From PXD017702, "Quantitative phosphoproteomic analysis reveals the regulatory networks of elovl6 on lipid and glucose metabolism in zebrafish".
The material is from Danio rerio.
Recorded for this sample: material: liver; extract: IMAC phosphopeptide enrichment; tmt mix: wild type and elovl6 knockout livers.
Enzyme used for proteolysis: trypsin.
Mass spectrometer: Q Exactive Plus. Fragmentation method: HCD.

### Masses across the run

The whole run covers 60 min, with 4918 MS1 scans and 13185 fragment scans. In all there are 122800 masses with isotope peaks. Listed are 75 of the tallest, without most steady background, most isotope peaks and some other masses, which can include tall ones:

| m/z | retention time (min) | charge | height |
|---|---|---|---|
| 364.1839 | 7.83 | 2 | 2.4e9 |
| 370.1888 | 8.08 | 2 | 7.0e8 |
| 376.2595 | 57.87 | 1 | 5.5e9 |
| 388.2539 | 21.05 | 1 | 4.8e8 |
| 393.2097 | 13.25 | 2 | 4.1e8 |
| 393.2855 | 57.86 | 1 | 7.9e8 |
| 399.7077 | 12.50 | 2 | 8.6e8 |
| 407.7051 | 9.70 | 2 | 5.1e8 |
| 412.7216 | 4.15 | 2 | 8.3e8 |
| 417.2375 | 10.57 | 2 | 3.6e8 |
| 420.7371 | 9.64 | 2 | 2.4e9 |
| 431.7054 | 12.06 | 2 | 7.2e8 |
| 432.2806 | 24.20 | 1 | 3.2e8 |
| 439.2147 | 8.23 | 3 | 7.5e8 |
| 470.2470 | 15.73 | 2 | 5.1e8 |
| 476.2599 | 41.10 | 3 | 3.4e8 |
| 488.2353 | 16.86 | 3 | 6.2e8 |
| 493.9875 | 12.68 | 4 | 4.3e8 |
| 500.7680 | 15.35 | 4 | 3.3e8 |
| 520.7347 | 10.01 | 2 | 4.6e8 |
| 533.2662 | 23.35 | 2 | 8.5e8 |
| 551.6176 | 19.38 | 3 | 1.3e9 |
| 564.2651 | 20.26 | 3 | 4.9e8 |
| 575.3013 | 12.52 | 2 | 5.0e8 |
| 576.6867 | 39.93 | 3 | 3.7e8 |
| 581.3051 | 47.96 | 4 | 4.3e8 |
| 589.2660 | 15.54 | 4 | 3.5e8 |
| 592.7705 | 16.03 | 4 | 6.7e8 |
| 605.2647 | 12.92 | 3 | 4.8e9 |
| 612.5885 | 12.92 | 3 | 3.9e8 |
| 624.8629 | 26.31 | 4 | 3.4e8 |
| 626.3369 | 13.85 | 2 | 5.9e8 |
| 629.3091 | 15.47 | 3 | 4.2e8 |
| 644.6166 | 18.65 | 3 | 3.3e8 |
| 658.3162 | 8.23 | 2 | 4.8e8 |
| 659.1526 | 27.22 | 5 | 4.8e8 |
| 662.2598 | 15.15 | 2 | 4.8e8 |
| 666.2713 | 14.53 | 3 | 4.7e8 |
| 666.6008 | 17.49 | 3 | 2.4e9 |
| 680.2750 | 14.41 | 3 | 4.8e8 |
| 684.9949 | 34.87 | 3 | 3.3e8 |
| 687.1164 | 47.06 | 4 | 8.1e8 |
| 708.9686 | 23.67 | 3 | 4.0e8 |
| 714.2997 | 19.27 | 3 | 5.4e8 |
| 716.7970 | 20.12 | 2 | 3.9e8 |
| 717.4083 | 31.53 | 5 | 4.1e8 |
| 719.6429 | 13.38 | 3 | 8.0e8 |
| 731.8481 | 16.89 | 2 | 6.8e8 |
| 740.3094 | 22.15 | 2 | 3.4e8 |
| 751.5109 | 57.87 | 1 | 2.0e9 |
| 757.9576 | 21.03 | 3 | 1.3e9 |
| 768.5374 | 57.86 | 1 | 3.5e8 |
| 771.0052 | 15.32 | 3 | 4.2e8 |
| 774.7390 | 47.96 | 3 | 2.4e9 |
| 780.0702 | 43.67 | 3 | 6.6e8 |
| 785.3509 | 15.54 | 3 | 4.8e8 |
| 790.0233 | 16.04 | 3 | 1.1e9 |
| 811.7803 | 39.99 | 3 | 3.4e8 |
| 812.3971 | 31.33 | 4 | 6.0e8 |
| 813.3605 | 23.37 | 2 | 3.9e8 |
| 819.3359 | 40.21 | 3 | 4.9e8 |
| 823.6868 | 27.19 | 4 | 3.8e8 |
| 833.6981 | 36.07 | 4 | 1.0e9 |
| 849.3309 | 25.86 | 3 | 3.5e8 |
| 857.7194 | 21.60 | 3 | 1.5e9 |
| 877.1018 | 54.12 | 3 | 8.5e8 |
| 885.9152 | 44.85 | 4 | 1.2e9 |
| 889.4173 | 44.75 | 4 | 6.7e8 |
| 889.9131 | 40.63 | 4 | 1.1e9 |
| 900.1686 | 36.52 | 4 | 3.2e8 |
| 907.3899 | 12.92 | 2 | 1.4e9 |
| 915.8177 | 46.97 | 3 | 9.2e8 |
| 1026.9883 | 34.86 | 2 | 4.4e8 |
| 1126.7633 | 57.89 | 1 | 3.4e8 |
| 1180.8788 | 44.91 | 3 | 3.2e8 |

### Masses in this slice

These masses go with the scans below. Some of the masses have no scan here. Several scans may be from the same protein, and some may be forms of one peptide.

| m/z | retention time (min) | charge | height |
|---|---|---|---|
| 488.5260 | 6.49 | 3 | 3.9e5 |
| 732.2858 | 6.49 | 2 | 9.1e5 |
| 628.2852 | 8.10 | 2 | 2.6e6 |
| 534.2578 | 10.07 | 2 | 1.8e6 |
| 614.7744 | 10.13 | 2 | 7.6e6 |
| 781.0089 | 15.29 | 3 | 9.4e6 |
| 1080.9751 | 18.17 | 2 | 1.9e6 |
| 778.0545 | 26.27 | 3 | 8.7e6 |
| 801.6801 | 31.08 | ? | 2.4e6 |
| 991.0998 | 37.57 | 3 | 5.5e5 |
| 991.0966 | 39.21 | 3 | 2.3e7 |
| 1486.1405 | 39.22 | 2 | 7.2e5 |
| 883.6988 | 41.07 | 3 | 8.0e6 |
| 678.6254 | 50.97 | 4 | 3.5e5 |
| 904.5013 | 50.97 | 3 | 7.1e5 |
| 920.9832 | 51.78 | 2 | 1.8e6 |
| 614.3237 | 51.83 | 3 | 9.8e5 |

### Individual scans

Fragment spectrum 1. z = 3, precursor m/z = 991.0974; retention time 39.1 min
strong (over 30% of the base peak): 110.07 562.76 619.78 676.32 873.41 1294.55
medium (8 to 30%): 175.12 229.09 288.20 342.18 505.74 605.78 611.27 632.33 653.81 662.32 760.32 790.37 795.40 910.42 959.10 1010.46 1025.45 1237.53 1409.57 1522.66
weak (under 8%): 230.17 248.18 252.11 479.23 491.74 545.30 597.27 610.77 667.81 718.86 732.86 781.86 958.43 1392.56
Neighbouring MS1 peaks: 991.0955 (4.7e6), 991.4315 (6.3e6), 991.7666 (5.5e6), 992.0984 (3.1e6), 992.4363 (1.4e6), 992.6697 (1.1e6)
Peptide matches:
1) [Acetyl]-S[Phospho]AYREEIHNNLIDGPDDDYSGAELR - almost certain, 99%
Protein: Uncharacterized protein LOC564690 (zgc:174904, A8WGQ6)
Peak labels: 110.07 immonium H | 175.12 y1+ | 229.09 int NN | 252.11 int HN | 288.20 y2+ | 342.18 int NNL | 479.23 int IHNN | 505.74 b8-H3PO4++ | 545.30 y5+ | 562.76 b9-H3PO4++ | 619.78 b10-H3PO4++ | 632.33 y6+ | 676.32 b11-H3PO4++ | 732.86 b12-H3PO4++ | 760.32 b6-H3PO4+ | 790.37 b13-H3PO4++ | 795.40 y7+ | 873.41 b7-H3PO4+ | 910.42 y8+ | 958.43 precursor-H3PO4+++ | 1010.46 b8-H3PO4+ | 1025.45 y9+ | 1237.53 y11+ | 1294.55 y12+ | 1409.57 y13+ | 1522.66 y14+

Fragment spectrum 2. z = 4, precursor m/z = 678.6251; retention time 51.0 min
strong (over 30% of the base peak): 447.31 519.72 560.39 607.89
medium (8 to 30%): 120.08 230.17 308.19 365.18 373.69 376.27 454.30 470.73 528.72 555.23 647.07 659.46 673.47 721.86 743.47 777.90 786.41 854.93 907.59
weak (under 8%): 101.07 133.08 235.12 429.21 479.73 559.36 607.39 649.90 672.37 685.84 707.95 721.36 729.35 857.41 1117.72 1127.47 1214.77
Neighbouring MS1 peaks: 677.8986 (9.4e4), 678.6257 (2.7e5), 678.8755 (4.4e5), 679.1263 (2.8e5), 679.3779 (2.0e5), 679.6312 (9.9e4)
Peptide matches:
1) [TMT6plex]-SLS[Phospho]DDQTAVASLPPLPHLLAK[TMT6plex] - about even, 55%
2) [TMT6plex]-S[Phospho]LSDDQTAVASLPPLPHLLAK[TMT6plex] - about even, 40%
Protein: Angiomotin-like 2a (amotl2a, A1YB07)
Peak labels (best match): 101.07 immonium Q | 230.17 cleaved tag | 235.12 int PH | 308.19 int LPP | 376.27 y1+ | 447.31 y2+ | 454.30 y6++ | 559.36 y8++ | 560.39 y3+ | 607.89 y9++ | 673.47 y4+ | 707.95 y11++ | 729.35 b5-H3PO4+ | 743.47 y12++ | 857.41 b6-H3PO4+ | 907.59 y6+ | 1117.72 y8+ | 1127.47 b8+ | 1214.77 y9+

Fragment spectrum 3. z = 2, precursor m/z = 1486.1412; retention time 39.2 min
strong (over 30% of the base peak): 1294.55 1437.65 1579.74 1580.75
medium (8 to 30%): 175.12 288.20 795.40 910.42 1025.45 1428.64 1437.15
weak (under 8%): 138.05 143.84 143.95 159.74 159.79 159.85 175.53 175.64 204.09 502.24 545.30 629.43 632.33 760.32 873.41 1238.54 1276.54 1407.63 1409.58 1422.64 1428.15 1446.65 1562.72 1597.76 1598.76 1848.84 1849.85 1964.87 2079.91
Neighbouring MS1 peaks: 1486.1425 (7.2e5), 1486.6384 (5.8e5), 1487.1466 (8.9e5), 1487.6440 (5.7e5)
Same neutral mass as scan 1, in a different charge state and at about the same time. The peaks in common include scan 1's y2+, y5+, y6+, y7+, y8+, y9+, y12+ and y13+.
Peptide matches:
1) [Acetyl]-S[Phospho]AYREEIHNNLIDGPDDDYSGAELR - almost certain, 99%
Protein: Uncharacterized protein LOC564690 (zgc:174904, A8WGQ6)
Peak labels: 175.12 y1+ | 288.20 y2+ | 502.24 b4-H3PO4+ | 545.30 y5+ | 632.33 y6+ | 760.32 b6-H3PO4+ | 795.40 y7+ | 873.41 b7-H3PO4+ | 910.42 y8+ | 1025.45 y9+ | 1276.54 y12-H2O+ | 1294.55 y12+ | 1409.58 y13+ | 1437.15 precursor-H3PO4++ | 1579.74 b13-H3PO4+ | 1580.75 b13-H3PO4+ 13C | 1848.84 b16-H3PO4+ | 1849.85 b16-H3PO4+ 13C

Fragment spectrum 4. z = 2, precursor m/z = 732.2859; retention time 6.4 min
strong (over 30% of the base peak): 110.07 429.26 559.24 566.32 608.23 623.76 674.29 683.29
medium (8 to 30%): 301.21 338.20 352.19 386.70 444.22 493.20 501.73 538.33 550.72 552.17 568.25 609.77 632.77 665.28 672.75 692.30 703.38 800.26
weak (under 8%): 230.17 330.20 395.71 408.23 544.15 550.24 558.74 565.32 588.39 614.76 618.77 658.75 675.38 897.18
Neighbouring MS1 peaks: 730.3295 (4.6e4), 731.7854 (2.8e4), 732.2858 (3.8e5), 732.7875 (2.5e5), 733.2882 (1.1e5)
Peptide matches:
1) [TMT6plex]-AQHHS[Phospho]DDDET - almost certain, 99%
Protein: START domain-containing protein 10 (stard15, A5PMB7)
Peak labels: 110.07 immonium H | 230.17 cleaved tag | 301.21 b1+ | 386.70 b5-H3PO4++ | 429.26 b2+ | 444.22 b6-H3PO4++ | 493.20 b6++ | 501.73 b7-H3PO4++ | 538.33 a3+ | 550.72 b7++ | 559.24 b8-H3PO4++ | 566.32 b3+ | 608.23 b8++ | 623.76 b9-H3PO4++ | 672.75 b9++ | 675.38 a4+ | 683.29 precursor-H3PO4++ | 703.38 b4+ | 800.26 y7-H3PO4+

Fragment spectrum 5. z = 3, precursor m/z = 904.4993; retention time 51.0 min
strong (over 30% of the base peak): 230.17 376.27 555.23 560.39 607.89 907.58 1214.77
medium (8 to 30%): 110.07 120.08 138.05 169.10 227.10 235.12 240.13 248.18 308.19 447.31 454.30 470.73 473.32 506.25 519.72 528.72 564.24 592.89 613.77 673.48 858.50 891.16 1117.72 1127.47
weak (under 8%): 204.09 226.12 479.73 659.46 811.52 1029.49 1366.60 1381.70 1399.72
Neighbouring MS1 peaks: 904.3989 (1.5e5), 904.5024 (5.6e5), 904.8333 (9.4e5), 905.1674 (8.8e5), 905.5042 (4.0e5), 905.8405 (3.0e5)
Peptide matches:
1) [TMT6plex]-S[Phospho]LSDDQTAVASLPPLPHLLAK[TMT6plex] - more likely than not, 65%
2) [TMT6plex]-SLS[Phospho]DDQTAVASLPPLPHLLAK[TMT6plex] - less likely, 25%
Protein: Angiomotin-like 2a (amotl2a, A1YB07)
Peak labels (best match): 110.07 immonium H | 230.17 cleaved tag | 235.12 int PH | 308.19 int LPP | 376.27 y1+ | 447.31 y2+ | 454.30 y6++ | 560.39 y3+ | 607.89 y9++ | 673.48 y4+ | 907.58 y6+ | 1029.49 b8-H3PO4+ | 1117.72 y8+ | 1127.47 b8+ | 1214.77 y9+ | 1366.60 b11-H2O+ | 1399.72 b12-H3PO4+

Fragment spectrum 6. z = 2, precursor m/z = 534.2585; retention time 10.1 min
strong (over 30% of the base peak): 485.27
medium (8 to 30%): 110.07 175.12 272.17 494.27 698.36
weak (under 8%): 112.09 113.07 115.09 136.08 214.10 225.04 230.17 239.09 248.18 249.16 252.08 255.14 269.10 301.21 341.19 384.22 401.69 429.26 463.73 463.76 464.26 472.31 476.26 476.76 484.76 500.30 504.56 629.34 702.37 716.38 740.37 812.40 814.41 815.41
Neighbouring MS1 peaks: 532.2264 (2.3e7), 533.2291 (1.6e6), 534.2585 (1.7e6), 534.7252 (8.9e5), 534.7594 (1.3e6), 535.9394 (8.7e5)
Peptide matches:
1) [TMT6plex]-AQAES[Phospho]PR - almost certain, 99%
Protein: Chromobox homolog 6b (cbx6b, X1WBY5)
Peak labels: 112.09 immonium R-NH3 | 175.12 y1+ | 230.17 cleaved tag | 255.14 y2-NH3+ | 272.17 y2+ | 301.21 b1+ | 341.19 y3-H3PO4+ | 429.26 b2+ | 472.31 a3+ | 485.27 precursor-H3PO4++ | 500.30 b3+ | 629.34 b4+ | 698.36 b5-H3PO4+

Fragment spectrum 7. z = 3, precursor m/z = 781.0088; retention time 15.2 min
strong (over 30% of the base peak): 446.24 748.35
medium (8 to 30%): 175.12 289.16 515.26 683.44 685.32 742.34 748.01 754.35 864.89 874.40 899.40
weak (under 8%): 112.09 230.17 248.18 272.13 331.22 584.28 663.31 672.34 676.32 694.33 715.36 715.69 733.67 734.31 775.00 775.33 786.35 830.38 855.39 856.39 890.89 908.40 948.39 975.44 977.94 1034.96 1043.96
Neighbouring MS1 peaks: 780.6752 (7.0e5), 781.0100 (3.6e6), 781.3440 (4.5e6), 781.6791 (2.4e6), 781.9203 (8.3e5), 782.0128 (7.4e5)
Peptide matches:
1) [TMT6plex]-TDPESDTPNRTSES[Phospho]PENR - almost certain, 98%
Protein: BCL2-interacting protein 2 (bnip2, F1QHC0)
Peak labels: 112.09 immonium R-NH3 | 175.12 y1+ | 230.17 cleaved tag | 272.13 y2-NH3+ | 289.16 y2+ | 331.22 b1+ | 446.24 b2+ | 515.26 y4+ | 584.28 y5-H3PO4+ | 663.31 b10-NH3++ | 672.34 b4+ | 685.32 y12-H3PO4++ | 734.31 y12++ | 748.35 precursor-H3PO4+++ | 775.00 precursor-H2O+++ | 775.33 precursor-NH3+++ | 786.35 y14-H3PO4++ | 830.38 b13++ | 856.39 b6-H2O+ | 864.89 b14-H3PO4++ | 874.40 b6+ | 899.40 y16-H3PO4++ | 948.39 y16++ | 975.44 b7+ | 977.94 b16-H3PO4++ | 1034.96 b17-H3PO4++

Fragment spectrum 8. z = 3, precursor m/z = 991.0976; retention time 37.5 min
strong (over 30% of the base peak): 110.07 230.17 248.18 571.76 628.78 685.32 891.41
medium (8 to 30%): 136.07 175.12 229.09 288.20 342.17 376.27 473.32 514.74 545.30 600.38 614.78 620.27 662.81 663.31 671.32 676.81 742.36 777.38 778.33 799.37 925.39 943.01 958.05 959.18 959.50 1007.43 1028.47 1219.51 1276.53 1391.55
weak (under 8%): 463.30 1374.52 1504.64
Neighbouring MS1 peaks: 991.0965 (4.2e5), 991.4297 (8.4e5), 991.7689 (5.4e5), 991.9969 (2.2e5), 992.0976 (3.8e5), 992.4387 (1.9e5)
The same precursor as scan 1, but 2 min earlier. A modification may sit on another residue here, which would move the fragments between the two sites. Shared peaks include that scan's y1+, y2+ and y5+.
Peptide matches:
1) [Acetyl]-SAYREEIHNNLIDGPDDDYS[Phospho]GAELR - almost certain, 99%
Protein: Uncharacterized protein LOC564690 (zgc:174904, A8WGQ6)
Peak labels: 110.07 immonium H | 136.07 immonium Y | 175.12 y1+ | 229.09 int NN | 288.20 y2+ | 342.17 int NNL | 514.74 b8++ | 545.30 y5+ | 571.76 b9++ | 620.27 b10-NH3++ | 628.78 b10++ | 676.81 b11-NH3++ | 685.32 b11++ | 777.38 y7-H3PO4+ | 778.33 b6+ | 799.37 b13++ | 891.41 b7+ | 1007.43 y9-H3PO4+ | 1028.47 b8+ | 1219.51 y11-H3PO4+ | 1276.53 y12-H3PO4+ | 1391.55 y13-H3PO4+ | 1504.64 y14-H3PO4+

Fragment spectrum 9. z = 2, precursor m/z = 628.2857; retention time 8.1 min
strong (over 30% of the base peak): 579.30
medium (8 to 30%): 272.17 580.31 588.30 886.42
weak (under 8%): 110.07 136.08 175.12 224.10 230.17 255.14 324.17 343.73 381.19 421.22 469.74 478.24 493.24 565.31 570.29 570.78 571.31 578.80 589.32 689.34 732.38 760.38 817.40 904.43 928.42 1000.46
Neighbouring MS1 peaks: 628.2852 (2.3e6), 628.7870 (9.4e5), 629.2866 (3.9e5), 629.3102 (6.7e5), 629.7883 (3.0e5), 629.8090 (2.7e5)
Peptide matches:
1) [TMT6plex]-GGSSGGGAGS[Phospho]PR - highly likely, 90%
Protein: Angiomotin-like 2a (amotl2a, A1YB07)
Peak labels: 175.12 y1+ | 230.17 cleaved tag | 255.14 y2-NH3+ | 272.17 y2+ | 579.30 precursor-H3PO4++ | 689.34 b7+ | 732.38 a8+ | 760.38 b8+ | 817.40 b9+ | 886.42 b10-H3PO4+

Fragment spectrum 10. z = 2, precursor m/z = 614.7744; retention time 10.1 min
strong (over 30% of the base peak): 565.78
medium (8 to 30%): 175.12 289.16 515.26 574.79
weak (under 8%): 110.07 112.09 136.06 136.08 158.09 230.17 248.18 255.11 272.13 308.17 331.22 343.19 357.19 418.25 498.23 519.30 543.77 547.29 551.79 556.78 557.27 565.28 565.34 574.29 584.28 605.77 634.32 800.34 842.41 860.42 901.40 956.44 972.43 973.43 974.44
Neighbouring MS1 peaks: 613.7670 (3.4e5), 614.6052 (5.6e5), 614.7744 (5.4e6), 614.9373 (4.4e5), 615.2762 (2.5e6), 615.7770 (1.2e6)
Relative to scan 7, the neutral mass is about 1112.47 Da lighter. Shared peaks include that scan's b1+, y1+, y2+ and y4+.
Peptide matches:
1) [TMT6plex]-TSES[Phospho]PENR - almost certain, 99%
Protein: BCL2-interacting protein 2 (bnip2, F1QHC0)
Peak labels: 112.09 immonium R-NH3 | 158.09 y1-NH3+ | 175.12 y1+ | 230.17 cleaved tag | 272.13 y2-NH3+ | 289.16 y2+ | 331.22 b1+ | 418.25 b2+ | 498.23 y4-NH3+ | 515.26 y4+ | 519.30 a3+ | 547.29 b3+ | 565.78 precursor-H3PO4++ | 584.28 y5-H3PO4+ | 605.77 precursor-H2O++ | 800.34 y7-H3PO4+ | 842.41 b6-H3PO4+ | 956.44 b7-H3PO4+

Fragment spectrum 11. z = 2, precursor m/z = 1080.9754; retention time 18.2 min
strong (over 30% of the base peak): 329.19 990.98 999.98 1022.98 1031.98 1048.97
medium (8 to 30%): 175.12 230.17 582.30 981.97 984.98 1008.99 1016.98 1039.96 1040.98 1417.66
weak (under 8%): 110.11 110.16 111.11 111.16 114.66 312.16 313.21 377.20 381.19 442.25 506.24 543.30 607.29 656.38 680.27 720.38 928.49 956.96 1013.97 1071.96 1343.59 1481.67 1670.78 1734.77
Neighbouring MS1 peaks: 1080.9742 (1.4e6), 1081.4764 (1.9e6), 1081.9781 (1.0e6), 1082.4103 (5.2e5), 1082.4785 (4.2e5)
Peptide matches:
1) [TMT6plex]-M[Oxidation]ETISNASSNSNPSS[Phospho]PGR - more likely than not, 80%
2) [TMT6plex]-M[Oxidation]ETISNASSNSNPS[Phospho]SPGR - less likely, 5%
Protein: PDS5 cohesin-associated factor B (pds5b, A0A0R4IP12)
Peak labels (best match): 175.12 y1+ | 230.17 cleaved tag | 312.16 y3-NH3+ | 329.19 y3+ | 377.20 b1+ | 442.25 b2-CH4SO+ | 506.24 b2+ | 543.30 b3-CH4SO+ | 582.30 y6-H3PO4+ | 607.29 b3+ | 656.38 b4-CH4SO+ | 680.27 y6+ | 720.38 b4+ | 928.49 b7-CH4SO+ | 1031.98 precursor-H3PO4++ | 1048.97 precursor-CH4SO++ | 1071.96 precursor-H2O++ | 1343.59 y14-H3PO4+ | 1417.66 b12-CH4SO+ | 1481.67 b12+ | 1734.77 b15-H3PO4+

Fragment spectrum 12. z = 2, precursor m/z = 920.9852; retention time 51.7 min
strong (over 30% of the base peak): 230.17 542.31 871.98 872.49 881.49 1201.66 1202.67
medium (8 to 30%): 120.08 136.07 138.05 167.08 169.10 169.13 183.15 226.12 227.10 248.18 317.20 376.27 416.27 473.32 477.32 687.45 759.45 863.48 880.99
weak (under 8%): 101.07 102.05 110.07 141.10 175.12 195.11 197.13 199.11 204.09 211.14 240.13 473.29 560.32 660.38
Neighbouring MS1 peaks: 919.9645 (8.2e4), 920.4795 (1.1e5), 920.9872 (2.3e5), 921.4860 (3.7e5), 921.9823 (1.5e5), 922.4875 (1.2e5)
Peptide matches:
1) [TMT6plex]-SVGS[Phospho]PPISFLQRPF - highly likely, 90%
Protein: RNA polymerase I-specific transcription initiation factor RRN3 (rrn3, A0A0R4ICI5)
Peak labels: 101.07 immonium Q | 120.08 immonium F | 230.17 cleaved tag | 317.20 b1+ | 416.27 b2+ | 473.29 b3+ | 542.31 b4-H3PO4+ | 660.38 y5+ | 871.98 precursor-H3PO4++ | 872.49 precursor-H3PO4++ 13C | 1201.66 y10+ | 1202.67 y10+ 13C

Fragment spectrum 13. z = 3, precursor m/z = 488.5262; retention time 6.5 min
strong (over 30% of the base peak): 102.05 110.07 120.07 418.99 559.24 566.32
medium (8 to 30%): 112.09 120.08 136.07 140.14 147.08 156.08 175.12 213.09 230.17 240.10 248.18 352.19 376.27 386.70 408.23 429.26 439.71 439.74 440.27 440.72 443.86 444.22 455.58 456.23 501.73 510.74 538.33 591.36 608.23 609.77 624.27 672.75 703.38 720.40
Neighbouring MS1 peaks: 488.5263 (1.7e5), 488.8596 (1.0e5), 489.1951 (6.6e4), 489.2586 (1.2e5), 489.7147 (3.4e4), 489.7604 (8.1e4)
The same neutral mass as scan 4, in a different charge state and at about the same time. The peaks in common include that scan's b2+, b3+, b4+, b8++ and b9++.
Peptide matches:
1) [TMT6plex]-AQHHS[Phospho]DDDET - almost certain, 99%
Protein: START domain-containing protein 10 (stard15, A5PMB7)
Peak labels: 102.05 y1-H2O+ | 110.07 immonium H | 120.07 y1+ | 230.17 cleaved tag | 352.19 b4++ | 386.70 b5-H3PO4++ | 429.26 b2+ | 444.22 b6-H3PO4++ | 501.73 b7-H3PO4++ | 538.33 a3+ | 559.24 b8-H3PO4++ | 566.32 b3+ | 608.23 b8++ | 672.75 b9++ | 703.38 b4+

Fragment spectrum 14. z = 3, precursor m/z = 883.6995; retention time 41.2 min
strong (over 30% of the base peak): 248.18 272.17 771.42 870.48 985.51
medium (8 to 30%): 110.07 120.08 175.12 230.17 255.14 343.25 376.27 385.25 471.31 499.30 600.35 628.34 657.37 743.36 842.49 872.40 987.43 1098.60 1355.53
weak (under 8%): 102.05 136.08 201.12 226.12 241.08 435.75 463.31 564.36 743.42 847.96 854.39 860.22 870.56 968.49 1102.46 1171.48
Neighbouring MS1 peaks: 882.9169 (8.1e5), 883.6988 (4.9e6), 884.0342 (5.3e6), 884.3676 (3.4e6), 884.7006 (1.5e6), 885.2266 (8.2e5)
Peptide matches:
1) [TMT6plex]-IQEGNVDIS[Phospho]DS[Phospho]DDEDENLPR - almost certain, 99%
Protein: RNA polymerase I-specific transcription initiation factor RRN3 (rrn3, A0A0R4ICI5)
Peak labels: 102.05 immonium E | 175.12 y1+ | 230.17 cleaved tag | 255.14 y2-NH3+ | 272.17 y2+ | 343.25 b1+ | 385.25 y3+ | 471.31 b2+ | 499.30 y4+ | 600.35 b3+ | 628.34 y5+ | 657.37 b4+ | 743.36 y6+ | 743.42 a5+ | 771.42 b5+ | 842.49 a6+ | 854.39 y7-H2O+ | 870.48 b6+ | 872.40 y7+ | 968.49 b7-NH3+ | 985.51 b7+ | 987.43 y8+ | 1098.60 b8+ | 1102.46 y9+ | 1171.48 y10-H3PO4+

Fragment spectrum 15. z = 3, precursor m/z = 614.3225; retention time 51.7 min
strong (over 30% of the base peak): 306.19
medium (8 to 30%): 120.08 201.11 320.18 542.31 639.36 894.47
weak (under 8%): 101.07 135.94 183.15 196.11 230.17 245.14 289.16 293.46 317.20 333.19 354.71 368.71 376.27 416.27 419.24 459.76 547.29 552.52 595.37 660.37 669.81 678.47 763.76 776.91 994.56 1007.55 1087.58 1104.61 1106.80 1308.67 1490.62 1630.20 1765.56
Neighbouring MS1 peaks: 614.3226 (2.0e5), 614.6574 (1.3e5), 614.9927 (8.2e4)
The same neutral mass as scan 12, in a different charge state and at about the same time. The peaks in common include that scan's b1+, b2+ and y5+.
Peptide matches:
1) [TMT6plex]-SVGS[Phospho]PPISFLQRPF - almost certain, 99%
Protein: RNA polymerase I-specific transcription initiation factor RRN3 (rrn3, A0A0R4ICI5)
Peak labels: 101.07 immonium Q | 120.08 immonium F | 230.17 cleaved tag | 317.20 b1+ | 416.27 b2+ | 419.24 y3+ | 542.31 b4-H3PO4+ | 547.29 y4+ | 639.36 b5-H3PO4+ | 660.37 y5+ | 894.47 y7+ | 1007.55 y8+ | 1087.58 y9-NH3+ | 1104.61 y9+

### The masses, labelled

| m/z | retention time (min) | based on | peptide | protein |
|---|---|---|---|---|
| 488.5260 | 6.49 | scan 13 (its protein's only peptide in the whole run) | [TMT6plex]-AQHHS[Phospho]DDDET | stard15 (rests on one peptide) |
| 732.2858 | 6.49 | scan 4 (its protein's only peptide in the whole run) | [TMT6plex]-AQHHS[Phospho]DDDET | stard15 (rests on one peptide) |
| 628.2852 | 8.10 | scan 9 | [TMT6plex]-GGSSGGGAGS[Phospho]PR | amotl2a |
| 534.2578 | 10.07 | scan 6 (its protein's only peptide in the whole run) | [TMT6plex]-AQAES[Phospho]PR | cbx6b (rests on one peptide) |
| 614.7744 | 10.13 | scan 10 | [TMT6plex]-TSES[Phospho]PENR | bnip2 |
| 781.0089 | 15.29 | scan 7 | [TMT6plex]-TDPESDTPNRTSES[Phospho]PENR | bnip2 |
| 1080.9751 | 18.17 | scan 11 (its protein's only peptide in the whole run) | [TMT6plex]-M[Oxidation]ETISNASSNSNPSS[Phospho]PGR (site uncertain) | pds5b (rests on one peptide) |
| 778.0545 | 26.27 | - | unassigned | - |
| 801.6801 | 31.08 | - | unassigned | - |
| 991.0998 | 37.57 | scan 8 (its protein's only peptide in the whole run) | [Acetyl]-SAYREEIHNNLIDGPDDDYS[Phospho]GAELR | Uncharacterized protein LOC564690 (A8WGQ6) (rests on one peptide) |
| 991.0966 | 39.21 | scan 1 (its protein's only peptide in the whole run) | [Acetyl]-S[Phospho]AYREEIHNNLIDGPDDDYSGAELR | Uncharacterized protein LOC564690 (A8WGQ6) (rests on one peptide) |
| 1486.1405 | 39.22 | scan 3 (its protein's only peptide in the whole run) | [Acetyl]-S[Phospho]AYREEIHNNLIDGPDDDYSGAELR | Uncharacterized protein LOC564690 (A8WGQ6) (rests on one peptide) |
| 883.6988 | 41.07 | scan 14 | [TMT6plex]-IQEGNVDIS[Phospho]DS[Phospho]DDEDENLPR | rrn3 |
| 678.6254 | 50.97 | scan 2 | [TMT6plex]-SLS[Phospho]DDQTAVASLPPLPHLLAK[TMT6plex] (site uncertain) | amotl2a |
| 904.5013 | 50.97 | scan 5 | [TMT6plex]-S[Phospho]LSDDQTAVASLPPLPHLLAK[TMT6plex] (site uncertain) | amotl2a |
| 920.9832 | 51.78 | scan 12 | [TMT6plex]-SVGS[Phospho]PPISFLQRPF | rrn3 |
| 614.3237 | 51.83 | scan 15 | [TMT6plex]-SVGS[Phospho]PPISFLQRPF | rrn3 |

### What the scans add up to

- Scans 2, 5 and 9: 2 peptides of Angiomotin-like 2a (amotl2a, A1YB07). These scans cover residues 40-51 and 641-661 of its 721 residues.
- Scans 7 and 10: 2 peptides of BCL2-interacting protein 2 (bnip2, F1QHC0). These scans cover residues 23-40 of its 464 residues.
- Scans 12, 14 and 15: 2 peptides of RNA polymerase I-specific transcription initiation factor RRN3 (rrn3, A0A0R4ICI5). These scans cover residues 129-148 and 599-612 of its 612 residues.